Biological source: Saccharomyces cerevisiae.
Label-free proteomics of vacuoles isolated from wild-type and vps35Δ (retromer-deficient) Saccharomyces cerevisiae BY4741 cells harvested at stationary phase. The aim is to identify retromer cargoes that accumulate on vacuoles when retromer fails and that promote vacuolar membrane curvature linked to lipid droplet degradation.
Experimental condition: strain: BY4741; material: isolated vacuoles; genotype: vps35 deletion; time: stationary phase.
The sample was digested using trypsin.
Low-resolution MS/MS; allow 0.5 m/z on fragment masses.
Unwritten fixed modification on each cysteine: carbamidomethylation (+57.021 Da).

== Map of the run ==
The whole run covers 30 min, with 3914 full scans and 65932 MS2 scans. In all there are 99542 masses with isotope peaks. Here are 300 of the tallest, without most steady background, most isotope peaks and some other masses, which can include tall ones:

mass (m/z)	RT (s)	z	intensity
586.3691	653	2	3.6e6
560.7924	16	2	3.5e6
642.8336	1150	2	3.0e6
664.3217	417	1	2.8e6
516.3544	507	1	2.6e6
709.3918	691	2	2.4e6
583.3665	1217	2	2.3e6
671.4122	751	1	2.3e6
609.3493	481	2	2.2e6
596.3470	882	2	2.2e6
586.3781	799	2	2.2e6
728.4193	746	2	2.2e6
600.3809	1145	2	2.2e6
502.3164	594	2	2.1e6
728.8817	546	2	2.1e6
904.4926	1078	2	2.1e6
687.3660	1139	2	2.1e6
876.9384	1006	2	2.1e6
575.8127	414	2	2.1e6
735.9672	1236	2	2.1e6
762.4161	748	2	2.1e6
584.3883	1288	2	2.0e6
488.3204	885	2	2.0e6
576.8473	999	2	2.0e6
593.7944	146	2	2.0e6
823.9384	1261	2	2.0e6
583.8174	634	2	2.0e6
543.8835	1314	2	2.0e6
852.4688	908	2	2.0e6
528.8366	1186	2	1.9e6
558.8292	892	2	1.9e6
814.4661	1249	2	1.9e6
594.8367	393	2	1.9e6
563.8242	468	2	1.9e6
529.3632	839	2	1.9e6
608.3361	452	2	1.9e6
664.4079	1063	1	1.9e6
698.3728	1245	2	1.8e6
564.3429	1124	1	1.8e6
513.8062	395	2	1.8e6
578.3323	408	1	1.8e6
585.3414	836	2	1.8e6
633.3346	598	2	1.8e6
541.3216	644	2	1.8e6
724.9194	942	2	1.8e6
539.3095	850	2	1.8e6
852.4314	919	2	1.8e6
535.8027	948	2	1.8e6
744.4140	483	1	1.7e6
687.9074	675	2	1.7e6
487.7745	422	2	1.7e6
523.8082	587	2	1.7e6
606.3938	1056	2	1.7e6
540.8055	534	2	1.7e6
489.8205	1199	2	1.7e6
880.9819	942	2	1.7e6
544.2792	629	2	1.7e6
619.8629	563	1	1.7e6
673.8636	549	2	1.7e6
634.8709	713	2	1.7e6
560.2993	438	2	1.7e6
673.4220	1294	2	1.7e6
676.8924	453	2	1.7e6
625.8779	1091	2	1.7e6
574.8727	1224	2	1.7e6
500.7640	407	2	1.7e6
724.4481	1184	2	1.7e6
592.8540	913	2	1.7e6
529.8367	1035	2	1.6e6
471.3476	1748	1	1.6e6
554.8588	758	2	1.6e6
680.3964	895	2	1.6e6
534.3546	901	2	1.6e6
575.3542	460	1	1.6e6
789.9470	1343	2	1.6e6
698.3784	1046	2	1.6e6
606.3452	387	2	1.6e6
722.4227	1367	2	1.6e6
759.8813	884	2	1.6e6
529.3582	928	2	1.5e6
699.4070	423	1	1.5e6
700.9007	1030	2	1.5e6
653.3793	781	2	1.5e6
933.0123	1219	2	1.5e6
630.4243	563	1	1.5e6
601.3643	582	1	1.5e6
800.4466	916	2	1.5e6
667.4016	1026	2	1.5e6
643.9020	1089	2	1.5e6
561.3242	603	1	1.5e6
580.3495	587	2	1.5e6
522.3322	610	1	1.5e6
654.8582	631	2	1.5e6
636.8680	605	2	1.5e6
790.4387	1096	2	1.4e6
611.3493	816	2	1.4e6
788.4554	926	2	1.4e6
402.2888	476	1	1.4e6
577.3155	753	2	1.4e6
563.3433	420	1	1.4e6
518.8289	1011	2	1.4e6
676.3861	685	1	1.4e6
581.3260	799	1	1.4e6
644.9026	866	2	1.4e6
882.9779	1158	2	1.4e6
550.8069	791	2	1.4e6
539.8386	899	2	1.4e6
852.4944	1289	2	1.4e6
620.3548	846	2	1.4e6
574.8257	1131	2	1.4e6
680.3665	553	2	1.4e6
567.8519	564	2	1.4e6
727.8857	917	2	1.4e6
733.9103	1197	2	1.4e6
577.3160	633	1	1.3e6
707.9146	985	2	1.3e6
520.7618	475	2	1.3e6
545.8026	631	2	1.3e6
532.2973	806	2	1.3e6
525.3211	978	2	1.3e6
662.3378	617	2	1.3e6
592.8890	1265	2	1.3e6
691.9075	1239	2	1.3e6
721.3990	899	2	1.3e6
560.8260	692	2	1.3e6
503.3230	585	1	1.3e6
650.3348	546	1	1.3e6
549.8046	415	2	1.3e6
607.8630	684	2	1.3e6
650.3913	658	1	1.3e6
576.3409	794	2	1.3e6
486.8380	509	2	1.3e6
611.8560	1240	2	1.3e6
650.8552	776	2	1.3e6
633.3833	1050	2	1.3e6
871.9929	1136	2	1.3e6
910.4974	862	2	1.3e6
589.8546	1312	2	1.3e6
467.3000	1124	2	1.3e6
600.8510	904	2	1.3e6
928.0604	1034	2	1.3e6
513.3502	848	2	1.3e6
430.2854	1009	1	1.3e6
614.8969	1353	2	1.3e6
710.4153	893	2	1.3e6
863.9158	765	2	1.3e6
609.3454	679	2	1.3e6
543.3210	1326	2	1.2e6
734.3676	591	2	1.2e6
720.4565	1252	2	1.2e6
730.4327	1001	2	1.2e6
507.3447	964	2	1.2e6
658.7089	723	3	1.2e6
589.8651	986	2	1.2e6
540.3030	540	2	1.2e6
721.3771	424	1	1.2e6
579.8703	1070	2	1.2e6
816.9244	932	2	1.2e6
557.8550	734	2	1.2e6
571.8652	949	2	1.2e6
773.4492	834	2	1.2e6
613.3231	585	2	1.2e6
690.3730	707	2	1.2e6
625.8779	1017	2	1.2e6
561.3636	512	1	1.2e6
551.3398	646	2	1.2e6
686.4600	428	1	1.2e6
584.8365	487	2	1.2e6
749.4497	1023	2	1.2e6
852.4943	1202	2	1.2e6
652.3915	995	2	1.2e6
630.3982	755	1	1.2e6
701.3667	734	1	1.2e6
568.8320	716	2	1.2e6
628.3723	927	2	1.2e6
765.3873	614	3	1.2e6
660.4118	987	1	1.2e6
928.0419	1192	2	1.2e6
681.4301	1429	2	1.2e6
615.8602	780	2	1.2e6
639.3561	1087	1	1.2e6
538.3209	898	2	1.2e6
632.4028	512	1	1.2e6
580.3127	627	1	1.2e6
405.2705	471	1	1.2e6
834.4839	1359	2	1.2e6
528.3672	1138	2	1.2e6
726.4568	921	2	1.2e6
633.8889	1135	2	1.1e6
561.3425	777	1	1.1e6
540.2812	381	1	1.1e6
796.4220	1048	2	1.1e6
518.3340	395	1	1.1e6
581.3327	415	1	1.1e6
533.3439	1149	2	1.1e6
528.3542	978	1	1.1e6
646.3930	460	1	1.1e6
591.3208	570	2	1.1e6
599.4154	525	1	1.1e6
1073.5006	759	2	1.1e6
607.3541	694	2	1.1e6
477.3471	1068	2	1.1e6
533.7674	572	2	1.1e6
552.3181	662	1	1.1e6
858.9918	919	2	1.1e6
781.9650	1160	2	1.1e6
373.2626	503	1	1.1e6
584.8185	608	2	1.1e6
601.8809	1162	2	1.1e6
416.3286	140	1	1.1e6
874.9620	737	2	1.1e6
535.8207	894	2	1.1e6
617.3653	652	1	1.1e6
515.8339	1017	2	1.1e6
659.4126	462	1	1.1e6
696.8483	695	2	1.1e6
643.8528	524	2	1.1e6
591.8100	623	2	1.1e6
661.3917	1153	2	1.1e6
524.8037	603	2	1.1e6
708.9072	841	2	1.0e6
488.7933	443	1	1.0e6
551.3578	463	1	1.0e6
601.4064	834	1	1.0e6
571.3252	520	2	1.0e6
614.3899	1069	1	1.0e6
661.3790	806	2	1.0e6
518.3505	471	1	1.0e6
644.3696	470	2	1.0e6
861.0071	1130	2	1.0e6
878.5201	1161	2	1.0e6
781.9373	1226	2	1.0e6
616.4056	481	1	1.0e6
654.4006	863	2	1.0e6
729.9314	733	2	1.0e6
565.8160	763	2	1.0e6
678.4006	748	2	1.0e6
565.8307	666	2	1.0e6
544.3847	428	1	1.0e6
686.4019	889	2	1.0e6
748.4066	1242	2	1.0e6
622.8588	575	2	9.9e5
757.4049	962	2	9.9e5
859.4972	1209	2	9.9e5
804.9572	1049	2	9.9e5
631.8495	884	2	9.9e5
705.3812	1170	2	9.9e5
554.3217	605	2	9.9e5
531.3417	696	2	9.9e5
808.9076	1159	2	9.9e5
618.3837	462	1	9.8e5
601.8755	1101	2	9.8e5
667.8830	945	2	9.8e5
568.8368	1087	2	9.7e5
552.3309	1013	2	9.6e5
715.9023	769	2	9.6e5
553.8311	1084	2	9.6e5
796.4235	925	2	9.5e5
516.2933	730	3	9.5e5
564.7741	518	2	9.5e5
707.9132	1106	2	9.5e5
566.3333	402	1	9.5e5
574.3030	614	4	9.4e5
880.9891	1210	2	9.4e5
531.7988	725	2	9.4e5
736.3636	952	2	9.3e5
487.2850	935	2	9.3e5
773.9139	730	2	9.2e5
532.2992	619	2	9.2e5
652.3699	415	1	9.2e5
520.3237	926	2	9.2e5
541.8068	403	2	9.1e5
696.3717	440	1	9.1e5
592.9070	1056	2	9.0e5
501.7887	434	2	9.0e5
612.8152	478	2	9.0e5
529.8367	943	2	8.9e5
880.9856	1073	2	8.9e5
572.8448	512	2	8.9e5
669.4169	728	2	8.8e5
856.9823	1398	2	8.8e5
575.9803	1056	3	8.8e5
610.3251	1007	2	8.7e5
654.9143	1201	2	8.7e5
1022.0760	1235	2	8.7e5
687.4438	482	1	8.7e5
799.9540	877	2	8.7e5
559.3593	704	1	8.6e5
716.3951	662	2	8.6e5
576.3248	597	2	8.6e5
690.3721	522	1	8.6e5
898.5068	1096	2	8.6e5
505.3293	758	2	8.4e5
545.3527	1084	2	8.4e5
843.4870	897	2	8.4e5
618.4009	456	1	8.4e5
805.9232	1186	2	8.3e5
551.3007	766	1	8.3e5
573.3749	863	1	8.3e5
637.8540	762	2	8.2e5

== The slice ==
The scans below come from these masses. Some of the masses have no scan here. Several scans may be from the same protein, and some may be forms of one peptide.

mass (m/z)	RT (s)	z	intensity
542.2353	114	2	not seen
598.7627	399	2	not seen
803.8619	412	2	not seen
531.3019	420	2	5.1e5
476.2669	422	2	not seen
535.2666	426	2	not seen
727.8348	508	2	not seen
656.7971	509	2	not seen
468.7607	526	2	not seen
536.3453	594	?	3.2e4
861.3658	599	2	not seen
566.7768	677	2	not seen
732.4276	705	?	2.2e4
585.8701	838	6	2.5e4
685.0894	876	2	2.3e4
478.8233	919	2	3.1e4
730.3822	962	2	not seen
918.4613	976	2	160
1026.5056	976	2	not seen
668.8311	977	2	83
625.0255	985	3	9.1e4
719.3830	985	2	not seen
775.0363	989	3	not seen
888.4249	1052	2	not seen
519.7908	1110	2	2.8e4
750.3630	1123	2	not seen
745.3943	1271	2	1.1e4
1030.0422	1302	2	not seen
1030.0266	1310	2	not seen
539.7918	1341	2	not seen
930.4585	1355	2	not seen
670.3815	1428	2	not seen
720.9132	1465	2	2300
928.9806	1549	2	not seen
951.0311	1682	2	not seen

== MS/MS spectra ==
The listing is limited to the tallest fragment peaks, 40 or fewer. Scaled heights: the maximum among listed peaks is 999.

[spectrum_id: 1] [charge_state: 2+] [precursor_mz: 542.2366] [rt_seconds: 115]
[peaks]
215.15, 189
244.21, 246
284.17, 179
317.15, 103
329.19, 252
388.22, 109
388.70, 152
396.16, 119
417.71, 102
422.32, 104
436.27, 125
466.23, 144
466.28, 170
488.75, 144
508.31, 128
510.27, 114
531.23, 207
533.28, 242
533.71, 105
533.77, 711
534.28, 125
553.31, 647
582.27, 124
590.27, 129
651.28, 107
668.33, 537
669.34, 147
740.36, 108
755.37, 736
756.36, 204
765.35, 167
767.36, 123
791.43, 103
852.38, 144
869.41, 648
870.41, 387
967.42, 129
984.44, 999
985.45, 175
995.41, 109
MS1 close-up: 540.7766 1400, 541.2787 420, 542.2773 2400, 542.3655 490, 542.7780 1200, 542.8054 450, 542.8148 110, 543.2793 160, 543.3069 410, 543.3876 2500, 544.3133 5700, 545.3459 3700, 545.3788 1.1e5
Proposed peptide: VDNSDSQYR
Reliability: very high, 99%
From: Membrane-bound O-acyltransferase GUP1 (GUP1, P53154)
Peak annotations: 466.28 is y3 +QYR, 553.31 is y4 +S, 668.33 is y5 +D, 755.37 is y6 +S, 869.41 is y7 +N, 984.44 is y8 +D, 215.15 is b2 +VD, 329.19 is b3 +N, 531.23 is b5 +SD, 651.28 is y5-NH3, 852.38 is y7-NH3, 967.42 is y8-NH3, 388.22 is a4, 590.27 is a6, 533.28 is parent-H2O^2, 669.34 is y5 M+1, 756.36 is y6 M+1, 870.41 is y7 M+1, 985.45 is y8 M+1

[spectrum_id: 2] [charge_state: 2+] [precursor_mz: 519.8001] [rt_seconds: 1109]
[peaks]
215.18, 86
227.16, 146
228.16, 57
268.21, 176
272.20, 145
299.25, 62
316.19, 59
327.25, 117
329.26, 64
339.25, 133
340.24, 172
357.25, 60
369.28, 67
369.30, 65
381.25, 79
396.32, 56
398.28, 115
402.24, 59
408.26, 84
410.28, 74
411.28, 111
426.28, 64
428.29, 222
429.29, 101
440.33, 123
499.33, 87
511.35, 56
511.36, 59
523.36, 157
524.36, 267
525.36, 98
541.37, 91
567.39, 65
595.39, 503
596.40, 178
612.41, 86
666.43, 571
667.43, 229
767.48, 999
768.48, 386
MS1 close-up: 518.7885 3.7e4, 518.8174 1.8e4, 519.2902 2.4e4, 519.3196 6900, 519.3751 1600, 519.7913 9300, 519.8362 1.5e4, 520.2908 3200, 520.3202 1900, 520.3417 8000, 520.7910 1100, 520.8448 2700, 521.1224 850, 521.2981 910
Proposed peptide: SAITAALAIAH
Reliability: very high, 99%
From: Vacuolar arginine/histidine antiporter YPQ2 (YPQ2, Q06328)
Peak annotations: 227.16 is y2 +AH, 340.24 is y3 +I, 411.28 is y4 +A, 524.36 is y5 +L, 595.39 is y6 +A, 666.43 is y7 +A, 767.48 is y8 +T, 272.20 is b3 +SAI, 426.28 is b5-H2O, 525.36 is y5 M+1, 596.40 is y6 M+1, 667.43 is y7 M+1, 768.48 is y8 M+1

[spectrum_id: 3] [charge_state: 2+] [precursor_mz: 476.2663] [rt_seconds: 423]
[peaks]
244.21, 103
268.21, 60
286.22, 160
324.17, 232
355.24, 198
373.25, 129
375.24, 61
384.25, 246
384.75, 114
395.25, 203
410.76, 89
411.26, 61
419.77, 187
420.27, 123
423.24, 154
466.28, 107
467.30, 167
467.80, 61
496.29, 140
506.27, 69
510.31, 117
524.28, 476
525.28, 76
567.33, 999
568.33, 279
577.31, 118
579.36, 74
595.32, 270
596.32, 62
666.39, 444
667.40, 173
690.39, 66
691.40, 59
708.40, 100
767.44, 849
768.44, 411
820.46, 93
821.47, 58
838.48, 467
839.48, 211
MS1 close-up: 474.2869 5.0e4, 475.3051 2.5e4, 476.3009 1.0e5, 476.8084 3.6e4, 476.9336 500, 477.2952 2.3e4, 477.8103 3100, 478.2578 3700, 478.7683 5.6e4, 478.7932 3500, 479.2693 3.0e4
Proposed peptide: LATVGHEPK
Reliability: very high, 99%
From: Vacuolar arginine/histidine antiporter YPQ2 (YPQ2, Q06328)
Peak annotations: 244.21 is y2 +PK, 373.25 is y3 +E, 510.31 is y4 +H, 567.33 is y5 +G, 666.39 is y6 +V, 767.44 is y7 +T, 384.25 is y7^2, 838.48 is y8 +A, 419.77 is y8^2, 286.22 is b3 +LAT, 579.36 is b6 +VGH, 708.40 is b7 +E, 355.24 is y3-H2O, 375.24 is y7-H2O^2, 820.46 is y8-H2O, 268.21 is b3-H2O, 690.39 is b7-H2O, 467.30 is parent-H2O^2, 568.33 is y5 M+1, 667.40 is y6 M+1, 768.44 is y7 M+1, 839.48 is y8 M+1

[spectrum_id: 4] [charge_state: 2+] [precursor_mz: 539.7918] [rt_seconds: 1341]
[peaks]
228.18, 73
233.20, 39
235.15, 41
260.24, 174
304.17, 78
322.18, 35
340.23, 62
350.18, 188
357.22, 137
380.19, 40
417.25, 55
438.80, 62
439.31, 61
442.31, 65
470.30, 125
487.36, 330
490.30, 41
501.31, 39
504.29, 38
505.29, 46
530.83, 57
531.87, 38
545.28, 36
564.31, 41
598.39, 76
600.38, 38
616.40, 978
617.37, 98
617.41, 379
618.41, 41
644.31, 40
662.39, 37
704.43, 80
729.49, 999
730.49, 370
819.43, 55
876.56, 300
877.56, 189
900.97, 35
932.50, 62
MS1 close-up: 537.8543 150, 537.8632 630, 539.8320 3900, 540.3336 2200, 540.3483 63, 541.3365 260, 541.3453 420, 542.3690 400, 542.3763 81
Proposed peptide: SDFLENILK
Reliability: very high, 99%
From: Protein kinase-like protein SCY1 (SCY1, P53009)
Peak annotations: 260.24 is y2 +LK, 487.36 is y4 +NI, 616.40 is y5 +E, 729.49 is y6 +L, 876.56 is y7 +F, 438.80 is y7^2, 350.18 is b3 +SDF, 819.43 is b7, 932.50 is b8 +L, 470.30 is y4-NH3, 598.39 is y5-H2O, 322.18 is a3, 564.31 is a5, 530.83 is parent-H2O^2, 617.37 is y5 M+1, 730.49 is y6 M+1, 877.56 is y7 M+1

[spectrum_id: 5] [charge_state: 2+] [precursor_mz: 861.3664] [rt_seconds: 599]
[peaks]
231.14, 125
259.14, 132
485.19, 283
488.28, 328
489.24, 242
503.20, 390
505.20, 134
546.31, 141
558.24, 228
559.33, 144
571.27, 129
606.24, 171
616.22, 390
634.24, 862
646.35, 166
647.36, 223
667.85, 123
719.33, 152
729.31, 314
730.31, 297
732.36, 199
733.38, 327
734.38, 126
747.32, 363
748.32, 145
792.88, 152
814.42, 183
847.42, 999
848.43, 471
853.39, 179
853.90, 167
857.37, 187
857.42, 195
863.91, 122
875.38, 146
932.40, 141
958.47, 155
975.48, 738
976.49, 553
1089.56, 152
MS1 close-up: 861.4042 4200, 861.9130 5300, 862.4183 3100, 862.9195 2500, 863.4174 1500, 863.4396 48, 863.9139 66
Proposed peptide: EEEDMIQGGSSAESPR
Reliability: very high, 99%
From: Vacuolar arginine/histidine antiporter YPQ2 (YPQ2, Q06328)
Peak annotations: 488.28 is y4, 559.33 is y5 +A, 646.35 is y6 +S, 733.38 is y7 +S, 847.42 is y9 +GG, 975.48 is y10 +Q, 667.85 is y13^2 +DMI, 732.36 is y14^2 +E, 259.14 is b2 +EE, 503.20 is b4 +ED, 634.24 is b5 +M, 747.32 is b6 +I, 875.38 is b7 +Q, 932.40 is b8 +G, 958.47 is y10-NH3, 485.19 is b4-H2O, 616.22 is b5-H2O, 729.31 is b6-H2O, 857.42 is b7-H2O, 231.14 is a2, 606.24 is a5, 719.33 is a6, 734.38 is y7 M+1, 748.32 is b6 M+1, 848.43 is y9 M+1, 976.49 is y10 M+1

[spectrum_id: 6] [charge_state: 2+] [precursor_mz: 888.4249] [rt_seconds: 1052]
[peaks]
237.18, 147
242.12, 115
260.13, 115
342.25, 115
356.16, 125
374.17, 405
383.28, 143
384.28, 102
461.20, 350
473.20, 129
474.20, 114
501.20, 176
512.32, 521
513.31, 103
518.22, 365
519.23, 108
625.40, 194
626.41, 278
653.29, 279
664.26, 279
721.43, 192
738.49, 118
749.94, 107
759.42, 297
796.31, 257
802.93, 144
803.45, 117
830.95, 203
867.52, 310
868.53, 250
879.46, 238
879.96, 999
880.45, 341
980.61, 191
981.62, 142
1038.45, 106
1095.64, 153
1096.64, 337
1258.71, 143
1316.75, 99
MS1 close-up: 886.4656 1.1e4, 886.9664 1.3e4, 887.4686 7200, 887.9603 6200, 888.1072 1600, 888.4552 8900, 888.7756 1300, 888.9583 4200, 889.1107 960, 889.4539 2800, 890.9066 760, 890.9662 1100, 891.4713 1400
Proposed peptide: DGSNSGYDLELIEHVK
Reliability: very high, 99%
From: Imidazole glycerol phosphate synthase hisHF (HIS7, P33734)
Peak annotations: 383.28 is y3 +HVK, 512.32 is y4 +E, 625.40 is y5 +I, 738.49 is y6 +L, 867.52 is y7 +E, 980.61 is y8 +L, 1095.64 is y9 +D, 1258.71 is y10 +Y, 830.95 is y15^2, 260.13 is b3 +DGS, 374.17 is b4 +N, 461.20 is b5 +S, 518.22 is b6 +G, 796.31 is b8 +YD, 1038.45 is b10 +LE, 721.43 is y6-NH3, 749.94 is y13-H2O^2, 242.12 is b3-H2O, 356.16 is b4-H2O, 501.20 is b6-NH3, 664.26 is b7-NH3, 653.29 is a7, 879.46 is parent-H2O^2, 513.31 is y4 M+1, 519.23 is b6 M+1, 981.62 is y8 M+1

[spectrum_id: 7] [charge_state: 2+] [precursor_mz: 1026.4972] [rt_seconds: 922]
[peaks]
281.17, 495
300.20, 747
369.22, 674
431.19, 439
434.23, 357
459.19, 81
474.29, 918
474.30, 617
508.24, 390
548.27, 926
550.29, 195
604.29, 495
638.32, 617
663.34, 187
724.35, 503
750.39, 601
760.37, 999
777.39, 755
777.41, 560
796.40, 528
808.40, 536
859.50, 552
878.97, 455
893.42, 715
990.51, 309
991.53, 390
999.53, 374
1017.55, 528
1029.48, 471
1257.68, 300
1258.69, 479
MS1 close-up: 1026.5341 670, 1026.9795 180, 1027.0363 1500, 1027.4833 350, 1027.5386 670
Proposed peptide: AVEYSSSAPVAMGNTLPTEK
Reliability: high, 90%
From: Carboxypeptidase Y inhibitor (TFS1, P14306)
Peak annotations: 474.29 is y4, 859.50 is y8, 990.51 is y9 +M, 1257.68 is y12 +PVA, 300.20 is b3 +AVE, 550.29 is b5 +YS, 724.35 is b7 +SS, 991.53 is b10 +APV, 777.39 is b8-H2O, 1017.55 is parent-H2O^2

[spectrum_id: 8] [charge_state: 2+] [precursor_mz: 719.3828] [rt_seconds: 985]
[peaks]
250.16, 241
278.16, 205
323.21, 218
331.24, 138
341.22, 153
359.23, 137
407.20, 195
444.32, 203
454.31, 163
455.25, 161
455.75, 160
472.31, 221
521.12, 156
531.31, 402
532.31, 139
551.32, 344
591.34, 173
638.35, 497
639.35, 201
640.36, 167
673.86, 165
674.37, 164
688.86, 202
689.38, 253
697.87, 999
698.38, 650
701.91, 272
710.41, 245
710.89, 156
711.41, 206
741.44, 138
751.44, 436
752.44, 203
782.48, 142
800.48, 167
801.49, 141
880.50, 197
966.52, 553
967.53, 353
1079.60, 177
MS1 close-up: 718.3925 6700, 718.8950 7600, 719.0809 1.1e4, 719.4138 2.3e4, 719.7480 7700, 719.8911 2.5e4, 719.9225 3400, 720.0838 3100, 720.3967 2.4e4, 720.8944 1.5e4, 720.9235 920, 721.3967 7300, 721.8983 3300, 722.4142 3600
Proposed peptide: IGSTLSQLSFQEK
Reliability: high, 90%
From: Protein kinase-like protein SCY1 (SCY1, P53009)
Peak annotations: 551.32 is y4, 638.35 is y5 +S, 751.44 is y6 +L, 966.52 is y8 +SQ, 1079.60 is y9 +L, 359.23 is b4, 472.31 is b5 +L, 800.48 is b8 +SQL, 341.22 is b4-H2O, 454.31 is b5-H2O, 782.48 is b8-H2O, 331.24 is a4, 444.32 is a5, 531.31 is y9-H2O^2 or a6, 710.41 is parent-H2O^2, 639.35 is y5 M+1, 752.44 is y6 M+1, 967.53 is y8 M+1

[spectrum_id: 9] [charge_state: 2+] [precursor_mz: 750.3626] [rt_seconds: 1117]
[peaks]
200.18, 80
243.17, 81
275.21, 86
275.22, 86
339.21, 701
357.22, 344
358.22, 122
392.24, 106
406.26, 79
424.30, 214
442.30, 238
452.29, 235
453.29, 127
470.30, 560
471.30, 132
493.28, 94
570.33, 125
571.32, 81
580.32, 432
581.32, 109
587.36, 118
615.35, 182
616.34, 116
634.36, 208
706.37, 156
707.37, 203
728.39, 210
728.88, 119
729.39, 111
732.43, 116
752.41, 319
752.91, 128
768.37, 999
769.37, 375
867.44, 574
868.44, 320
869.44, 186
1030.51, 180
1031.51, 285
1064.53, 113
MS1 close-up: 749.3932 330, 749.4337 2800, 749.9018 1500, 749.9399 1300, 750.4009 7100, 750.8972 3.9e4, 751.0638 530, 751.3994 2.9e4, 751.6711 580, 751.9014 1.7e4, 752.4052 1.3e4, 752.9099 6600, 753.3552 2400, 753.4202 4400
Proposed peptide: ELNLYVGMSSMQK
Reliability: very high, 99%
From: ISWI chromatin-remodeling complex ATPase ISW1 (ISW1, P38144)
Peak annotations: 275.21 is y2 +QK, 406.26 is y3 +M, 493.28 is y4 +S, 580.32 is y5 +S, 768.37 is y7 +GM, 867.44 is y8 +V, 1030.51 is y9 +Y, 243.17 is b2 +EL, 357.22 is b3 +N, 470.30 is b4 +L, 732.43 is b6 +YV, 339.21 is b3-H2O, 452.29 is b4-H2O, 615.35 is b5-H2O, 442.30 is a4, 358.22 is b3 M+1, 471.30 is b4 M+1, 581.32 is y5 M+1, 769.37 is y7 M+1, 868.44 is y8 M+1

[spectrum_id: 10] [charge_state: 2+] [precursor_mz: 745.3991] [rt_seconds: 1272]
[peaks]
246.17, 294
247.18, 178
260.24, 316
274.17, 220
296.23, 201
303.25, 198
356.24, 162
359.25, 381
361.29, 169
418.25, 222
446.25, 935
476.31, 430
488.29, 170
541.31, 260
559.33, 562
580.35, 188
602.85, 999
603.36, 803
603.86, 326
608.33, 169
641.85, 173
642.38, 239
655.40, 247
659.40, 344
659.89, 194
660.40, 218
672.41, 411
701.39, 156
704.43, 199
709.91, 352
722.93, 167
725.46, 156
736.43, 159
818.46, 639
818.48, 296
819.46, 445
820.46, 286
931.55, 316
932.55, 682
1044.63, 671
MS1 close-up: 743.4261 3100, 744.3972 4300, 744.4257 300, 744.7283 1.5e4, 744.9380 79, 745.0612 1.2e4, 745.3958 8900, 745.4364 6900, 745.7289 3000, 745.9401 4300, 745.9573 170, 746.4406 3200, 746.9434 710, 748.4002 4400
Proposed peptide: ATICLIDNLDTLK
Reliability: very high, 99%
From: Protein kinase-like protein SCY1 (SCY1, P53009)
Peak annotations: 260.24 is y2 +LK, 361.29 is y3 +T, 476.31 is y4 +D, 818.46 is y7 +DNL, 931.55 is y8 +I, 1044.63 is y9 +L, 602.85 is y10^2 +C, 659.40 is y11^2 +I, 709.91 is y12^2 +T, 446.25 is b4, 559.33 is b5 +L, 672.41 is b6 +I, 541.31 is b5-H2O, 418.25 is a4, 736.43 is parent-H2O^2

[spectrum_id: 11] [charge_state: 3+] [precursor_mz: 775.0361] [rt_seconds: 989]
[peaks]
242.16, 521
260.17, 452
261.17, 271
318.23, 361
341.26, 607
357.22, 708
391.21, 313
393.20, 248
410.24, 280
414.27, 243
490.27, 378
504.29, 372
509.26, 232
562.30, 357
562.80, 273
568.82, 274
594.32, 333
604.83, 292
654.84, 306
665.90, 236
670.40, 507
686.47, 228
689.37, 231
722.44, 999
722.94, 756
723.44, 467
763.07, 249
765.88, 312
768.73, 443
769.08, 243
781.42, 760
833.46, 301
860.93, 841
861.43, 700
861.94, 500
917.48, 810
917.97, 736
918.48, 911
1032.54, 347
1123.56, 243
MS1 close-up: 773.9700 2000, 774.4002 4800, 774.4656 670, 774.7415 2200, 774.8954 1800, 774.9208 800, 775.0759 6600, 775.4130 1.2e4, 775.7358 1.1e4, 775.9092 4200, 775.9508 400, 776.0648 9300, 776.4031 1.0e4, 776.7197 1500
Proposed peptide: STAMVLCGSNDDKVEFVEPPK
Reliability: high, 90%
From: tRNA-aminoacylation cofactor ARC1 (ARC1, P46672)
Peak annotations: 341.26 is y3 +PPK, 594.32 is y10^2, 860.93 is y15^2, 917.48 is y16^2 +L, 1032.54 is y18^2 +MV, 260.17 is b3 +STA, 391.21 is b4 +M, 490.27 is b5 +V, 568.82 is b11^2, 242.16 is b3-H2O, 769.08 is parent-H2O^3

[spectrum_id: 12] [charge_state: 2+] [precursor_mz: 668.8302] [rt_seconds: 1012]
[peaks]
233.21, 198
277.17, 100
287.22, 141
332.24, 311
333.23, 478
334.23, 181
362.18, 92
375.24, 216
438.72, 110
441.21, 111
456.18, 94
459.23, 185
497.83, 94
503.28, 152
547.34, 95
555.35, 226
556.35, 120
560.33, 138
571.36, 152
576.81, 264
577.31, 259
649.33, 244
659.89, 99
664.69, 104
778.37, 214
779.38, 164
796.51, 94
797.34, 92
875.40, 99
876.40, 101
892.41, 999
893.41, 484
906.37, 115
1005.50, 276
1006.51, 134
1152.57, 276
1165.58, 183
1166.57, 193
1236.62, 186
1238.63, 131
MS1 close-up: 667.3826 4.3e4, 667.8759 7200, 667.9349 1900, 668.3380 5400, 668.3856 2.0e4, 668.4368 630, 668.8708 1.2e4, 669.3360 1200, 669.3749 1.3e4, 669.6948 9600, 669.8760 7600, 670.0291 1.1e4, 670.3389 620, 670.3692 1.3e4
Proposed peptide: AIFINENSDWK
Reliability: very high, 99%
From: Protein kinase-like protein SCY1 (SCY1, P53009)
Peak annotations: 333.23 is y2 +WK, 649.33 is y5 +NSD, 778.37 is y6 +E, 892.41 is y7 +N, 1005.50 is y8 +I, 503.28 is y8^2, 1152.57 is y9 +F, 576.81 is y9^2, 332.24 is b3 +AIF, 875.40 is y7-NH3, 659.89 is parent-H2O^2, 893.41 is y7 M+1, 1006.51 is y8 M+1

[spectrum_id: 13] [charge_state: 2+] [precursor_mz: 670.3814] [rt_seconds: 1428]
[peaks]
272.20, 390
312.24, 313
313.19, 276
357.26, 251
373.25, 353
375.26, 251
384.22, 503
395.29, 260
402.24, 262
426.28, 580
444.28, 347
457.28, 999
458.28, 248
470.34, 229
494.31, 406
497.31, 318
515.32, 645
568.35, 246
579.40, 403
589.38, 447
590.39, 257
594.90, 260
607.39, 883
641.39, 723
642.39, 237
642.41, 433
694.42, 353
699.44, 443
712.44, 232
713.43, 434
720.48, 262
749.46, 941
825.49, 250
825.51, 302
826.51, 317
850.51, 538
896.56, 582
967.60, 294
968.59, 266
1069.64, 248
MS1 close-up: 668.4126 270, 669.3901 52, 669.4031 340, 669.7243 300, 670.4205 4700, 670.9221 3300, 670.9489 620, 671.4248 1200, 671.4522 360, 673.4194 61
Compared with scan 2, this peptide measures about 301.16 Da heavier. The peaks in common include that scan's b3. Moved by the same mass: scan 2's y3 to 641.39 (y6 here), y4 to 712.44 (y7 here), y5 to 825.51 (y8 here), y6 to 896.56 (y9 here), y7 to 967.60 (y10 here).
Proposed peptide: SAITAALAIAHTIS
Reliability: very high, 99%
From: Vacuolar arginine/histidine antiporter YPQ2 (YPQ2, Q06328)
Peak annotations: 457.28 is y4, 641.39 is y6 +IA, 712.44 is y7 +A, 825.51 is y8 +L, 896.56 is y9 +A, 967.60 is y10 +A, 272.20 is b3 +SAI, 373.25 is b4 +T, 444.28 is b5 +A, 515.32 is b6 +A, 699.44 is b8 +LA, 426.28 is b5-H2O, 497.31 is b6-H2O, 458.28 is y4 M+1, 642.39 is y6 M+1

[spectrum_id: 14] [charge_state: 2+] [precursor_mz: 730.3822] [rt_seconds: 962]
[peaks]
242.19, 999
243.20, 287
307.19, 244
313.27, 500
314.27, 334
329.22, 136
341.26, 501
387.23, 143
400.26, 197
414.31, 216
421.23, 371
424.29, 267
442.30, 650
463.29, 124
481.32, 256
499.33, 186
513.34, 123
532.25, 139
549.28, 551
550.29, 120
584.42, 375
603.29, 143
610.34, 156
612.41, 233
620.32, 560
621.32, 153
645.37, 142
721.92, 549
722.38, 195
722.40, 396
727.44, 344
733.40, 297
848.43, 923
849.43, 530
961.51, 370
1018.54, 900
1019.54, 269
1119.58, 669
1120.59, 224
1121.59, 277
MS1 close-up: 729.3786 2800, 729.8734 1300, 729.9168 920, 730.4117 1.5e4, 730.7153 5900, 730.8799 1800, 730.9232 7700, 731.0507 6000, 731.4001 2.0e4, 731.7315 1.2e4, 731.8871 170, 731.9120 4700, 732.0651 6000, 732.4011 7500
Proposed peptide: LGAVTGLDLAQNCK
Reliability: very high, 99%
From: Manganese transporter SMF2 (SMF2, P38778)
Peak annotations: 307.19 is y2 +CK, 421.23 is y3 +N, 549.28 is y4 +Q, 620.32 is y5 +A, 733.40 is y6 +L, 848.43 is y7 +D, 961.51 is y8 +L, 1018.54 is y9 +G, 1119.58 is y10 +T, 645.37 is y12^2 +AV, 242.19 is b3 +LGA, 341.26 is b4 +V, 442.30 is b5 +T, 499.33 is b6 +G, 612.41 is b7 +L, 727.44 is b8 +D, 532.25 is y4-NH3, 603.29 is y5-NH3, 424.29 is b5-H2O, 481.32 is b6-H2O, 313.27 is a4, 414.31 is a5, 550.29 is y4 M+1, 621.32 is y5 M+1, 849.43 is y7 M+1, 1019.54 is y9 M+1, 1120.59 is y10 M+1

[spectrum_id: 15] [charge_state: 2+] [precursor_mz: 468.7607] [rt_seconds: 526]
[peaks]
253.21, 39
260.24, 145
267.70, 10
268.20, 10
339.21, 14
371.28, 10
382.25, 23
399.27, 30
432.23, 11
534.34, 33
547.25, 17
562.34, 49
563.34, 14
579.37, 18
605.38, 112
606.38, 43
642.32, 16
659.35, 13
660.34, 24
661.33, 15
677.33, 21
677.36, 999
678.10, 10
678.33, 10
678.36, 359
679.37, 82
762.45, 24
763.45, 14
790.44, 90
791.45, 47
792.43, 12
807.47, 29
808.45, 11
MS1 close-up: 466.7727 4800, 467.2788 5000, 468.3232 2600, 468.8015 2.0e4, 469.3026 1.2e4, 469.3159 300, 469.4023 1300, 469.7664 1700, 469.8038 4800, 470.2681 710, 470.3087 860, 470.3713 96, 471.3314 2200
Proposed peptide: LREYDIK
Reliability: high, 90%
From: Manganese transporter SMF2 (SMF2, P38778)
Peak annotations: 260.24 is y2 +IK, 399.27 is b3 +LRE, 562.34 is b4 +Y, 677.36 is b5 +D, 790.44 is b6 +I, 253.21 is b2-NH3, 382.25 is b3-NH3, 660.34 is b5-NH3, 534.34 is a4, 762.45 is a6, 563.34 is b4 M+1, 791.45 is b6 M+1

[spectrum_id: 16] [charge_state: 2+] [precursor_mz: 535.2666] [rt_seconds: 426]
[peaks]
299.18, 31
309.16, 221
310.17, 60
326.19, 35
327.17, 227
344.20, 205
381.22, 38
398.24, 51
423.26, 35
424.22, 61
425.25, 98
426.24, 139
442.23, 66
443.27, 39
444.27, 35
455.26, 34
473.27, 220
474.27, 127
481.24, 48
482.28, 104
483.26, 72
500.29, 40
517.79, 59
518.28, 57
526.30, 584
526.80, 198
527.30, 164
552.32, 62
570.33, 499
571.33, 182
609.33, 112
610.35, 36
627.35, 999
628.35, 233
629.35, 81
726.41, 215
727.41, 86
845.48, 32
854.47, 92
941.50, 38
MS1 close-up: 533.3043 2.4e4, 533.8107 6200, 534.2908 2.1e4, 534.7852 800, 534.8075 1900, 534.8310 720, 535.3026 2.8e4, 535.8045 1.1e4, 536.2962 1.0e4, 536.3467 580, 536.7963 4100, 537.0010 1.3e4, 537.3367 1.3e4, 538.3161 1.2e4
Proposed peptide: QSQVGPPGDGK
Reliability: very high, 99%
From: Vacuolar arginine/histidine antiporter YPQ2 (YPQ2, Q06328)
Peak annotations: 473.27 is y5, 570.33 is y6 +P, 627.35 is y7 +G, 726.41 is y8 +V, 854.47 is y9 +Q, 941.50 is y10 +S, 344.20 is b3 +QSQ, 443.27 is b4 +V, 500.29 is b5 +G, 455.26 is y5-H2O, 552.32 is y6-H2O, 609.33 is y7-H2O, 326.19 is b3-H2O, 327.17 is b3-NH3, 425.25 is b4-H2O, 426.24 is b4-NH3, 482.28 is b5-H2O, 526.30 is parent-H2O^2, 571.33 is y6 M+1, 628.35 is y7 M+1, 727.41 is y8 M+1

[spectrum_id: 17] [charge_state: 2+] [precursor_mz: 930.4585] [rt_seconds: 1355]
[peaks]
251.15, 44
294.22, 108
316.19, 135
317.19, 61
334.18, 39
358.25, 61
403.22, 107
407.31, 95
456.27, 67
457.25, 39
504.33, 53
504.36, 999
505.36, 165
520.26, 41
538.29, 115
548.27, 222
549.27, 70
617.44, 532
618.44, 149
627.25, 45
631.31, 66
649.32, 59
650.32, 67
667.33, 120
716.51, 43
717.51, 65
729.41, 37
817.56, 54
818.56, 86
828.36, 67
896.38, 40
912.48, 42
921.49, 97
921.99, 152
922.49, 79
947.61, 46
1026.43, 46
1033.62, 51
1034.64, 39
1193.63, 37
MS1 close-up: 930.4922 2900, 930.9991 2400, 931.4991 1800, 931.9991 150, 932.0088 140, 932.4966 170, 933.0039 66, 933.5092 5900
Proposed peptide: SIDSYTCSETVLPLFK
Reliability: very high, 99%
From: Protein kinase-like protein SCY1 (SCY1, P53009)
Peak annotations: 294.22 is y2 +FK, 407.31 is y3 +L, 504.36 is y4 +P, 617.44 is y5 +L, 716.51 is y6 +V, 817.56 is y7 +T, 1033.62 is y9 +SE, 1193.63 is y10 +C, 729.41 is y12^2 +YT, 316.19 is b3 +SID, 403.22 is b4 +S, 667.33 is b6 +YT, 548.27 is b5-H2O, 649.32 is b6-H2O, 650.32 is b6-NH3, 896.38 is b8-H2O, 1026.43 is b9-NH3, 538.29 is a5, 921.49 is parent-H2O^2, 505.36 is y4 M+1, 618.44 is y5 M+1, 1034.64 is y9 M+1

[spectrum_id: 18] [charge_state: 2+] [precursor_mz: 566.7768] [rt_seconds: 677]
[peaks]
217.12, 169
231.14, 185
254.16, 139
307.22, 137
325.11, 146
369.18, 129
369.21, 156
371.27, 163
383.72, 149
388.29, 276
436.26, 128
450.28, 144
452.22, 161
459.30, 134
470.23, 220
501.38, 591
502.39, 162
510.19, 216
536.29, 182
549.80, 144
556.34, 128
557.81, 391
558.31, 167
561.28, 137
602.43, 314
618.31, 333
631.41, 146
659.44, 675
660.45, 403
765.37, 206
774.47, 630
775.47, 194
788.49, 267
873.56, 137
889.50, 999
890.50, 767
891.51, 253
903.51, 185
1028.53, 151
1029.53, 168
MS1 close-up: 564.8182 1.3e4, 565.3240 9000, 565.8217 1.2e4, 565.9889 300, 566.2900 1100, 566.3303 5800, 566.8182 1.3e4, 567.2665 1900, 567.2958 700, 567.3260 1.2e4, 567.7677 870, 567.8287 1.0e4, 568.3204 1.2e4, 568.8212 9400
Proposed peptide: NEDDGTLQLK
Reliability: very high, 99%
From: Transcriptional regulator CRZ1 (CRZ1, P53968)
Peak annotations: 388.29 is y3 +QLK, 501.38 is y4 +L, 602.43 is y5 +T, 659.44 is y6 +G, 774.47 is y7 +D, 889.50 is y8 +D, 371.27 is y3-NH3, 557.81 is parent-H2O^2, 502.39 is y4 M+1, 775.47 is y7 M+1

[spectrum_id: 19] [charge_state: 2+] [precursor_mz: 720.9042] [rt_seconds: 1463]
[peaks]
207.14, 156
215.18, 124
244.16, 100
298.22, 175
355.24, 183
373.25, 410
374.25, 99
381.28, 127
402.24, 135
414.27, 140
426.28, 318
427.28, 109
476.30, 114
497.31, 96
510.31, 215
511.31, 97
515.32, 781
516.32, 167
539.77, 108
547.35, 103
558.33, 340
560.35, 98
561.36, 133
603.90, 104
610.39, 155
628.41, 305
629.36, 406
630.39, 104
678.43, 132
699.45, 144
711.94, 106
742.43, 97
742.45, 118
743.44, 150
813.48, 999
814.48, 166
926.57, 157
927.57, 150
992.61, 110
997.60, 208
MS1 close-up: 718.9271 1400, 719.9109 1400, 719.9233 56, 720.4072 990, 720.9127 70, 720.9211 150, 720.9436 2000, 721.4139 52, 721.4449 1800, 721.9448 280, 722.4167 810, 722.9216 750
Compared with scan 13, the neutral mass is about 101.05 Da heavier. The peaks in common include scan 13's b4, b6 and b8. Moved by the same mass: scan 13's y4 to 558.33 (y5 here), y6 to 742.45 (y7 here), y7 to 813.48 (y8 here), y8 to 926.57 (y9 here), y9 to 997.60 (y10 here).
Proposed peptide: SAITAALAIAHTIST
Reliability: very high, 99%
From: Vacuolar arginine/histidine antiporter YPQ2 (YPQ2, Q06328)
Peak annotations: 207.14 is y2 +ST, 558.33 is y5 +HTI, 629.36 is y6 +A, 742.45 is y7 +I, 813.48 is y8 +A, 926.57 is y9 +L, 997.60 is y10 +A, 373.25 is b4, 515.32 is b6 +AA, 628.41 is b7 +L, 699.45 is b8 +A, 561.36 is b12^2, 355.24 is b4-H2O, 426.28 is b5-H2O, 497.31 is b6-H2O, 610.39 is b7-H2O, 244.16 is a3, 992.61 is a11, 711.94 is parent-H2O^2, 374.25 is b4 M+1, 427.28 is b5-H2O M+1, 516.32 is b6 M+1, 630.39 is y6 M+1, 814.48 is y8 M+1

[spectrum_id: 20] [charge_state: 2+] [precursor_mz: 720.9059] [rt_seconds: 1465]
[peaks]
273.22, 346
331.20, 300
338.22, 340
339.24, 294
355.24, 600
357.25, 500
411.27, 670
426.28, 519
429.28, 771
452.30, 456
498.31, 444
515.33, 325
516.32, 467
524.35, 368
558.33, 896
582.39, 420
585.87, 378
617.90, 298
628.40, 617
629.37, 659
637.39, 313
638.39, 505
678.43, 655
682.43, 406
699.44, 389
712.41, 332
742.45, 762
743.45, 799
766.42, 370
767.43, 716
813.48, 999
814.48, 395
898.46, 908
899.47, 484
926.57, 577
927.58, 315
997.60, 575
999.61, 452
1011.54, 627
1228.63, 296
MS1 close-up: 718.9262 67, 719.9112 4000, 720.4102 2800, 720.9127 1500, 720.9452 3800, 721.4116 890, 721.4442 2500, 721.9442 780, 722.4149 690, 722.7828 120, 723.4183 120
The same precursor as scan 19 and at about the same time. Recurring here: that scan's b7, b8, y5, y6, y7, y8, y9 and y10.
Proposed peptide: SAITAALAIAHTIST
Reliability: very high, 99%
From: Vacuolar arginine/histidine antiporter YPQ2 (YPQ2, Q06328)
Peak annotations: 558.33 is y5, 629.37 is y6 +A, 742.45 is y7 +I, 813.48 is y8 +A, 926.57 is y9 +L, 997.60 is y10 +A, 515.33 is b6, 628.40 is b7 +L, 699.44 is b8 +A, 617.90 is b13^2, 355.24 is b4-H2O, 426.28 is b5-H2O, 814.48 is y8 M+1, 927.58 is y9 M+1

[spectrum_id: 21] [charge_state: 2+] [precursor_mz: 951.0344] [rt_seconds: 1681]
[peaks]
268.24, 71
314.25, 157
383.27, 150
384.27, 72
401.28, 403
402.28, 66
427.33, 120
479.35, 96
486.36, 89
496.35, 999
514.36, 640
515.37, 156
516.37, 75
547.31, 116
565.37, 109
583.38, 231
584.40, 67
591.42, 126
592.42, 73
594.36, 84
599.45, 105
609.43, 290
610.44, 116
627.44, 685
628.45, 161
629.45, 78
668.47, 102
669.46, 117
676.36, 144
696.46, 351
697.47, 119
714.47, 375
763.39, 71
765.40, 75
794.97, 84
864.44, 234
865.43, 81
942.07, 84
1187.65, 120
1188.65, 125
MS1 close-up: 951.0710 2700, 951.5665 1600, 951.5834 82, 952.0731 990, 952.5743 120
Proposed peptide: SLISILSPLITSEGLDSR
Reliability: very high, 99%
From: Membrane-bound O-acyltransferase GUP1 (GUP1, P53154)
Peak annotations: 547.31 is y5, 676.36 is y6 +E, 763.39 is y7 +S, 864.44 is y8 +T, 1187.65 is y11 +PLI, 594.36 is y11^2, 314.25 is b3 +SLI, 401.28 is b4 +S, 514.36 is b5 +I, 627.44 is b6 +L, 714.47 is b7 +S, 383.27 is b4-H2O, 496.35 is b5-H2O, 609.43 is b6-H2O, 696.46 is b7-H2O, 486.36 is a5, 599.45 is a6, 942.07 is parent-H2O^2, 402.28 is b4 M+1, 515.37 is b5 M+1, 610.44 is b6-H2O M+1, 628.45 is b6 M+1, 697.47 is b7-H2O M+1, 865.43 is y8 M+1

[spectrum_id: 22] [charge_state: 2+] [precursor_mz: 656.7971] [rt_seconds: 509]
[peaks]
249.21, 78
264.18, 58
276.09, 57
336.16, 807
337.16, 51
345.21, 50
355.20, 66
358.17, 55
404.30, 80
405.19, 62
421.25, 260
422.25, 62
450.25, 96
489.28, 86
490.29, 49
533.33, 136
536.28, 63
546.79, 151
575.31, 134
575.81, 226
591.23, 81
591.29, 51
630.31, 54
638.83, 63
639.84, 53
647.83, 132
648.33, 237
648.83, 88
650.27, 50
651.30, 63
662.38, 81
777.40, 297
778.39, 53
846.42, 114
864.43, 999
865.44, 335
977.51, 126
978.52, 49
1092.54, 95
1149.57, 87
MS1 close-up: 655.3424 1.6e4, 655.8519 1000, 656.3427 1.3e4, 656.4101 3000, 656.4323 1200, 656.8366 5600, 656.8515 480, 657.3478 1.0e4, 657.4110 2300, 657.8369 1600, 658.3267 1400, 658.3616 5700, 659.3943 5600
Proposed peptide: YGDISDEEEKK
Reliability: very high, 99%
From: ISWI chromatin-remodeling complex ATPase ISW1 (ISW1, P38144)
Peak annotations: 404.30 is y3 +EKK, 533.33 is y4 +E, 662.38 is y5 +E, 777.40 is y6 +D, 864.43 is y7 +S, 977.51 is y8 +I, 489.28 is y8^2, 1092.54 is y9 +D, 546.79 is y9^2, 1149.57 is y10 +G, 575.31 is y10^2, 336.16 is b3 +YGD, 536.28 is b5 +IS, 651.30 is b6 +D, 846.42 is y7-H2O, 421.25 is a4, 647.83 is parent-H2O^2, 778.39 is y6 M+1, 865.44 is y7 M+1, 978.52 is y8 M+1

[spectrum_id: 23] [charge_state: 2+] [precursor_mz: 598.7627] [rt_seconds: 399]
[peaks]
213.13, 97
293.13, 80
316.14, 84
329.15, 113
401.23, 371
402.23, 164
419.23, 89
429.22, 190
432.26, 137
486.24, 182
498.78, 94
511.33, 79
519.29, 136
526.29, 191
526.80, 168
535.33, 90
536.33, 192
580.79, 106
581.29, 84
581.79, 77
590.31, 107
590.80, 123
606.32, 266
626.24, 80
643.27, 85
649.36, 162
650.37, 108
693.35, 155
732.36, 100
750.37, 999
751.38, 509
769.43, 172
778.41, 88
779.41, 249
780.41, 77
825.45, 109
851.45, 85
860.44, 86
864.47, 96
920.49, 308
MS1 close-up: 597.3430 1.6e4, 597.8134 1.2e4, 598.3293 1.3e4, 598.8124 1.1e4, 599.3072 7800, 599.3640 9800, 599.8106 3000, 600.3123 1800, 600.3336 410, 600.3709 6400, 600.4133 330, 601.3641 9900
Proposed peptide: EM[+15.9949]GIGSSSQER
Reliability: very high, 99%
From: Manganese transporter SMF2 (SMF2, P38778)
Peak annotations: 432.26 is y3 +QER, 519.29 is y4 +S, 606.32 is y5 +S, 693.35 is y6 +S, 750.37 is y7 +G, 920.49 is y9 +GI, 732.36 is y7-H2O, 316.14 is b3-H2O, 429.22 is b4-H2O, 486.24 is b5-H2O, 419.23 is a4, 751.38 is y7 M+1

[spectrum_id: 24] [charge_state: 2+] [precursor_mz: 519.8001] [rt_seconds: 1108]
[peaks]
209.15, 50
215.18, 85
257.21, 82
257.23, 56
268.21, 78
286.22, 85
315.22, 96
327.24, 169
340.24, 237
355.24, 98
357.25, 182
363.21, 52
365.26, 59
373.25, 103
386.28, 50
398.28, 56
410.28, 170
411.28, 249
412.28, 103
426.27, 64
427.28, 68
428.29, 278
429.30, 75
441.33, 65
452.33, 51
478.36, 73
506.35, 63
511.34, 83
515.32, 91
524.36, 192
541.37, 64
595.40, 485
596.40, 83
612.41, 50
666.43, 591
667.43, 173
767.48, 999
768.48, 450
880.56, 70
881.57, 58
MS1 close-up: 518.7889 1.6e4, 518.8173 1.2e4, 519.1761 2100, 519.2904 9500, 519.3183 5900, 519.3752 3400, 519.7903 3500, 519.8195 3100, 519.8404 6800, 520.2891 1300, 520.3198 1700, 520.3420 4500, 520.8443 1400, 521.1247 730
The same precursor as scan 2 and at about the same time. The peaks in common include that scan's y3, y4, y5, y6, y7 and y8.
Proposed peptide: SAITAALAIAH
Reliability: very high, 99%
From: Vacuolar arginine/histidine antiporter YPQ2 (YPQ2, Q06328)
Peak annotations: 340.24 is y3 +IAH, 411.28 is y4 +A, 524.36 is y5 +L, 595.40 is y6 +A, 666.43 is y7 +A, 767.48 is y8 +T, 880.56 is y9 +I, 373.25 is b4, 515.32 is b6 +AA, 209.15 is y2-H2O, 506.35 is y5-H2O, 355.24 is b4-H2O, 426.27 is b5-H2O, 427.28 is b5-NH3, 596.40 is y6 M+1, 667.43 is y7 M+1, 768.48 is y8 M+1

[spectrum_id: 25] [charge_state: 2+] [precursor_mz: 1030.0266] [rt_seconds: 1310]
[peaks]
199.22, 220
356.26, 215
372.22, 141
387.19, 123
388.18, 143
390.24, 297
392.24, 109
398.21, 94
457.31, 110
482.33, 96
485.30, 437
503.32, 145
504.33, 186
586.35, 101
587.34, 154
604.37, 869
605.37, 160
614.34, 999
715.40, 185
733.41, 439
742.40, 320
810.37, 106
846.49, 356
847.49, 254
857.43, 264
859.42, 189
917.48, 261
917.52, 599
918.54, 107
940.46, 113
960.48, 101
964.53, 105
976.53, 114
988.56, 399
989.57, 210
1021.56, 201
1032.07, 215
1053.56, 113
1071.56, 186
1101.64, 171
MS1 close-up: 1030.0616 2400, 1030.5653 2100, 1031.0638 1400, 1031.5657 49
Proposed peptide: LIEEEQDTLAALETLDAGK
Reliability: very high, 99%
From: Aldehyde dehydrogenase [NAD(P)+] 2 (ALD3, P54114) (or a close relative)
Peak annotations: 390.24 is y4, 503.32 is y5 +L, 604.37 is y6 +T, 733.41 is y7 +E, 846.49 is y8 +L, 917.52 is y9 +A, 988.56 is y10 +A, 1101.64 is y11 +L, 356.26 is b3 +LIE, 485.30 is b4 +E, 614.34 is b5 +E, 742.40 is b6 +Q, 857.43 is b7 +D, 1071.56 is b9 +TL, 372.22 is y4-H2O, 587.34 is y6-NH3, 715.40 is y7-H2O, 964.53 is y18-H2O^2, 940.46 is b8-H2O, 1053.56 is b9-H2O, 199.22 is a2, 457.31 is a4, 586.35 is a5 or y6-H2O, 605.37 is y6 M+1, 918.54 is y9 M+1, 989.57 is y10 M+1

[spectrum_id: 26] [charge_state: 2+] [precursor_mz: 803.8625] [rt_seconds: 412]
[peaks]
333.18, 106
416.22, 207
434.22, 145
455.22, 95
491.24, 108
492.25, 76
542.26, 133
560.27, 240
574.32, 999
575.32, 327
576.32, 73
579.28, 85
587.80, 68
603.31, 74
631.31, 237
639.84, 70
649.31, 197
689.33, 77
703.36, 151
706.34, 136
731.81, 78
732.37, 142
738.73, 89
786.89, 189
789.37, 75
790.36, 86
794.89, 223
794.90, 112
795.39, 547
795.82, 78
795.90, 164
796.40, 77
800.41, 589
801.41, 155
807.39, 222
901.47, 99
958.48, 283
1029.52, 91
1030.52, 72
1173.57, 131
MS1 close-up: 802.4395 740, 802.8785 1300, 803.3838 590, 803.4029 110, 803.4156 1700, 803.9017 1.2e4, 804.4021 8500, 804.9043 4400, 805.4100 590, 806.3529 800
Proposed peptide: SGTSTGSAGTPEPGSGEK
Reliability: very high, 99%
From: ISWI chromatin-remodeling complex ATPase ISW1 (ISW1, P38144)
Peak annotations: 574.32 is y6, 703.36 is y7 +E, 800.41 is y8 +P, 901.47 is y9 +T, 958.48 is y10 +G, 1029.52 is y11 +A, 1173.57 is y13 +GS, 731.81 is y16^2 +TST, 434.22 is b5, 491.24 is b6 +G, 649.31 is b8 +SA, 706.34 is b9 +G, 807.39 is b10 +T, 416.22 is b5-H2O, 560.27 is b7-H2O, 631.31 is b8-H2O, 689.33 is b9-NH3, 789.37 is b10-H2O, 333.18 is b4 or y3, 794.89 is parent-H2O^2, 575.32 is y6 M+1, 801.41 is y8 M+1, 1030.52 is y11 M+1

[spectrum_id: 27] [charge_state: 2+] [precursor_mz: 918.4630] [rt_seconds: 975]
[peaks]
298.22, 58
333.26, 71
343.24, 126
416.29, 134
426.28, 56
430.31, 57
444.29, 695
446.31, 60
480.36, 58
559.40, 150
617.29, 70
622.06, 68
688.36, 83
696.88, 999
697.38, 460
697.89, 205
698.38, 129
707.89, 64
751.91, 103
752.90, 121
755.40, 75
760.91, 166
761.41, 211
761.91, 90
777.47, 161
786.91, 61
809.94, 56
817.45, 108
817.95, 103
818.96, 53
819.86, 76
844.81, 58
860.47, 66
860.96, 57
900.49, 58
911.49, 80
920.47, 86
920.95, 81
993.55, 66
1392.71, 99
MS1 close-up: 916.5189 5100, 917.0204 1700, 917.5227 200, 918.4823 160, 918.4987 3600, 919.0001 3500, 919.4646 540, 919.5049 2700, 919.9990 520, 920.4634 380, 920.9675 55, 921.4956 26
Proposed peptide: TTLQPNSTSQ[+0.9840]SMIGTLR
Reliability: low, 55%
Competing matches: TTLQPN[+0.9840]STSQSMIGTLR (very low, 25%); anything else (very low, 20%)
The peaks do not settle the modification site.
From: Manganese transporter SMF2 (SMF2, P38778)
Peak annotations for the leading candidate: 446.31 is y4, 559.40 is y5 +I, 777.47 is y7 +SM, 993.55 is y9 +SQ[+0.9840], 1392.71 is y13, 696.88 is y13^2, 760.91 is y14^2 +Q, 817.45 is y15^2 +L, 444.29 is b4, 751.91 is y14-H2O^2, 298.22 is b3-H2O, 426.28 is b4-H2O, 416.29 is a4

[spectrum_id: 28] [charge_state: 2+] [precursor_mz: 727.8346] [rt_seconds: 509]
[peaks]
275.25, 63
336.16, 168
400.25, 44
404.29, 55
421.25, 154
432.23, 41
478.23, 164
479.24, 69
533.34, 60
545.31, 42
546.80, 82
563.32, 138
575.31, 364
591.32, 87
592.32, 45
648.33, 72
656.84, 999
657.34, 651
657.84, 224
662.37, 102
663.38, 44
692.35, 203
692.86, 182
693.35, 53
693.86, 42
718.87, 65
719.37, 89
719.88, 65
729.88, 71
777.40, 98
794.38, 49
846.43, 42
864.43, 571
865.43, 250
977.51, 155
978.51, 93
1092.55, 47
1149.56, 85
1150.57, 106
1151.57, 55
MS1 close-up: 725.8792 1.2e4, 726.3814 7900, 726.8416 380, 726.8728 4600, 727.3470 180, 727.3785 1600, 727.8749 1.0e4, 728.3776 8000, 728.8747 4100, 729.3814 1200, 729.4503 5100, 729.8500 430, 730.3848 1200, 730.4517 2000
Relative to scan 22, this peptide measures about 142.08 Da heavier. Recurring here: that scan's y5, y6, y7, y8, y9, y9^2, y10 and y10^2. Moved by the same mass: that scan's b3 to 478.23 (b5 here).
Proposed peptide: AAYGDISDEEEKK
Reliability: very high, 99%
From: ISWI chromatin-remodeling complex ATPase ISW1 (ISW1, P38144)
Peak annotations: 275.25 is y2 +KK, 404.29 is y3 +E, 533.34 is y4 +E, 662.37 is y5 +E, 777.40 is y6 +D, 864.43 is y7 +S, 977.51 is y8 +I, 1092.55 is y9 +D, 546.80 is y9^2, 1149.56 is y10 +G, 575.31 is y10^2, 656.84 is y11^2 +Y, 692.35 is y12^2 +A, 478.23 is b5, 591.32 is b6 +I, 846.43 is y7-H2O, 563.32 is a6, 718.87 is parent-H2O^2, 479.24 is b5 M+1, 592.32 is b6 M+1, 663.38 is y5 M+1, 865.43 is y7 M+1, 978.51 is y8 M+1

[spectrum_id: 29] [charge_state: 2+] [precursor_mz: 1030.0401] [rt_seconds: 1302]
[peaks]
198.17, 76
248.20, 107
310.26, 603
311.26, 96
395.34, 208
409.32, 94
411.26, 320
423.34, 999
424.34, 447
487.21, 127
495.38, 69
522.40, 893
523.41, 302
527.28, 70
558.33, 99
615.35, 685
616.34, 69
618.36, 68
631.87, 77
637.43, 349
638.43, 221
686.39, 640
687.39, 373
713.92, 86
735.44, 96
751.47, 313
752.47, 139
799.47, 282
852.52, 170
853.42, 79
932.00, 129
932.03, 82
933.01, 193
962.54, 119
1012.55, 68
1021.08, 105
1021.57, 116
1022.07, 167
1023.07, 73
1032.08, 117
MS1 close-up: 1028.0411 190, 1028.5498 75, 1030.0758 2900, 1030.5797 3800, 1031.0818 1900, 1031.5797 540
Proposed peptide: PVILVDNTSSAYIAGFYTK
Reliability: very high, 99%
From: Homoserine dehydrogenase (HOM6, P31116)
Peak annotations: 248.20 is y2 +TK, 411.26 is y3 +Y, 558.33 is y4 +F, 615.35 is y5 +G, 686.39 is y6 +A, 799.47 is y7 +I, 962.54 is y8 +Y, 932.00 is y17^2, 310.26 is b3 +PVI, 423.34 is b4 +L, 522.40 is b5 +V, 637.43 is b6 +D, 751.47 is b7 +N, 852.52 is b8 +T, 395.34 is a4, 1021.08 is parent-H2O^2, 523.41 is b5 M+1, 616.34 is y5 M+1, 687.39 is y6 M+1, 752.47 is b7 M+1, 853.42 is b8 M+1

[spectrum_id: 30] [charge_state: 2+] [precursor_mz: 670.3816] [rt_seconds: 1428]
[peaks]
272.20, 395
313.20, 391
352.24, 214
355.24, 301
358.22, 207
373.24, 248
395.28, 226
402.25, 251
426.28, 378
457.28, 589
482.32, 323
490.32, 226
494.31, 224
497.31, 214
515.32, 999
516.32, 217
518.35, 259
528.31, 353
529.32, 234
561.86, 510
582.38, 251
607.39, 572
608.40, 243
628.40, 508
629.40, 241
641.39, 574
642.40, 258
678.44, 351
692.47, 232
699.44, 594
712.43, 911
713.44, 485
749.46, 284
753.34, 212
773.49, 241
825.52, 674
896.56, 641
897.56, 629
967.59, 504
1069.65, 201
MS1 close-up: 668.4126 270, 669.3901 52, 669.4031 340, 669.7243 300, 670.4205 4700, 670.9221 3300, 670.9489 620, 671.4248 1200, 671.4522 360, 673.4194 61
Same precursor as scan 13 and at about the same time. Recurring here: scan 13's b6, b8, y4, y6, y7, y8, y9 and y10.
Proposed peptide: SAITAALAIAHTIS
Reliability: very high, 99%
From: Vacuolar arginine/histidine antiporter YPQ2 (YPQ2, Q06328)
Peak annotations: 457.28 is y4, 528.31 is y5 +A, 641.39 is y6 +I, 712.43 is y7 +A, 825.52 is y8 +L, 896.56 is y9 +A, 967.59 is y10 +A, 272.20 is b3 +SAI, 373.24 is b4 +T, 515.32 is b6 +AA, 628.40 is b7 +L, 699.44 is b8 +A, 582.38 is y12-H2O^2, 355.24 is b4-H2O, 426.28 is b5-H2O, 497.31 is b6-H2O, 516.32 is b6 M+1, 629.40 is b7 M+1, 642.40 is y6 M+1, 713.44 is y7 M+1

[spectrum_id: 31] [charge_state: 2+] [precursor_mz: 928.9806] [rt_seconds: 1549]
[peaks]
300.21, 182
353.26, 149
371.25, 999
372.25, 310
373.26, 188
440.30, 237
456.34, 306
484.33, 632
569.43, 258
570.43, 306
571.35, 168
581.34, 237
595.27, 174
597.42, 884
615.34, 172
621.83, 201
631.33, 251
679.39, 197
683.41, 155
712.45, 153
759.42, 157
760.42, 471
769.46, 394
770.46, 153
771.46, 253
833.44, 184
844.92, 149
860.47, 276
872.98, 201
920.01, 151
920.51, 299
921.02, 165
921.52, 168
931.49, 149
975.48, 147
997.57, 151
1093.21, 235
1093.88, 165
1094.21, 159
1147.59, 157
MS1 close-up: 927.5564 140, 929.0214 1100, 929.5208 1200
Proposed peptide: LWALLDGIDTPENMIR
Reliability: very high, 99%
From: Membrane-bound O-acyltransferase GUP1 (GUP1, P53154)
Peak annotations: 759.42 is y6, 860.47 is y7 +T, 975.48 is y8 +D, 300.21 is b2 +LW, 371.25 is b3 +A, 484.33 is b4 +L, 597.42 is b5 +L, 712.45 is b6 +D, 769.46 is b7 +G, 997.57 is b9 +ID, 353.26 is b3-H2O, 456.34 is a4, 569.43 is a5, 920.01 is parent-H2O^2, 372.25 is b3 M+1, 770.46 is b7 M+1

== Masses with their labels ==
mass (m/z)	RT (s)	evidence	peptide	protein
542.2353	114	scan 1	VDNSDSQYR	GUP1
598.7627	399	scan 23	EM[+15.9949]GIGSSSQER	SMF2
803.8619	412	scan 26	SGTSTGSAGTPEPGSGEK	ISW1
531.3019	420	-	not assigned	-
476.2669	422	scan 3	LATVGHEPK	YPQ2
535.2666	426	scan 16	QSQVGPPGDGK	YPQ2
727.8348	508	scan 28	AAYGDISDEEEKK	ISW1
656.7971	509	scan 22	YGDISDEEEKK	ISW1
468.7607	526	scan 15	LREYDIK	SMF2
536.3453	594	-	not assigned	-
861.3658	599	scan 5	EEEDMIQGGSSAESPR	YPQ2
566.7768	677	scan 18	NEDDGTLQLK	CRZ1
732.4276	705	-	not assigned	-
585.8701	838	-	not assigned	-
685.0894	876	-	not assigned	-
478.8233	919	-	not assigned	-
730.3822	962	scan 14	LGAVTGLDLAQNCK	SMF2
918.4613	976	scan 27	TTLQPNSTSQ[+0.9840]SMIGTLR (site uncertain)	SMF2
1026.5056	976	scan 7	AVEYSSSAPVAMGNTLPTEK	TFS1
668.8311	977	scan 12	AIFINENSDWK	SCY1
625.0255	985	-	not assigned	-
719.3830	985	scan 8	IGSTLSQLSFQEK	SCY1
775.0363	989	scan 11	STAMVLCGSNDDKVEFVEPPK	ARC1
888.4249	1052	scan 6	DGSNSGYDLELIEHVK	HIS7
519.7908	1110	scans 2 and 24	SAITAALAIAH	YPQ2
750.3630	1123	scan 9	ELNLYVGMSSMQK	ISW1
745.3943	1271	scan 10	ATICLIDNLDTLK	SCY1
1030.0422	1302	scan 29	PVILVDNTSSAYIAGFYTK	HOM6
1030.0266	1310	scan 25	LIEEEQDTLAALETLDAGK	ALD3 (or a close relative)
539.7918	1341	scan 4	SDFLENILK	SCY1
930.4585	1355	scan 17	SIDSYTCSETVLPLFK	SCY1
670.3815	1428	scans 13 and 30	SAITAALAIAHTIS	YPQ2
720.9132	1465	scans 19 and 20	SAITAALAIAHTIST	YPQ2
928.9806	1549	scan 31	LWALLDGIDTPENMIR	GUP1
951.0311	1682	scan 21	SLISILSPLITSEGLDSR	GUP1

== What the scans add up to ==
- Scans 1, 21 and 31: 3 peptides of Membrane-bound O-acyltransferase GUP1 (GUP1, P53154). These scans cover residues 2-19, 88-96 and 380-395 of its 560 residues.
- Scans 2, 3, 5, 13, 16, 19, 20, 24 and 30: 6 peptides of Vacuolar arginine/histidine antiporter YPQ2 (YPQ2, Q06328). These scans cover residues 100-108, 123-138, 144-158 and 170-180 of its 317 residues.
- Scans 4, 8, 10, 12 and 17: 5 peptides of Protein kinase-like protein SCY1 (SCY1, P53009). These scans cover residues 178-188, 401-413, 431-443, 449-457 and 531-546 of its 804 residues.
- Scans 9, 22, 26 and 28: 4 peptides of ISWI chromatin-remodeling complex ATPase ISW1 (ISW1, P38144). These scans cover residues 426-438, 685-702 and 840-852 of its 1129 residues.
- Scans 14, 15, 23 and 27: 4 peptides of Manganese transporter SMF2 (SMF2, P38778). These scans cover residues 39-55, 112-125, 270-276 and 491-501 of its 549 residues.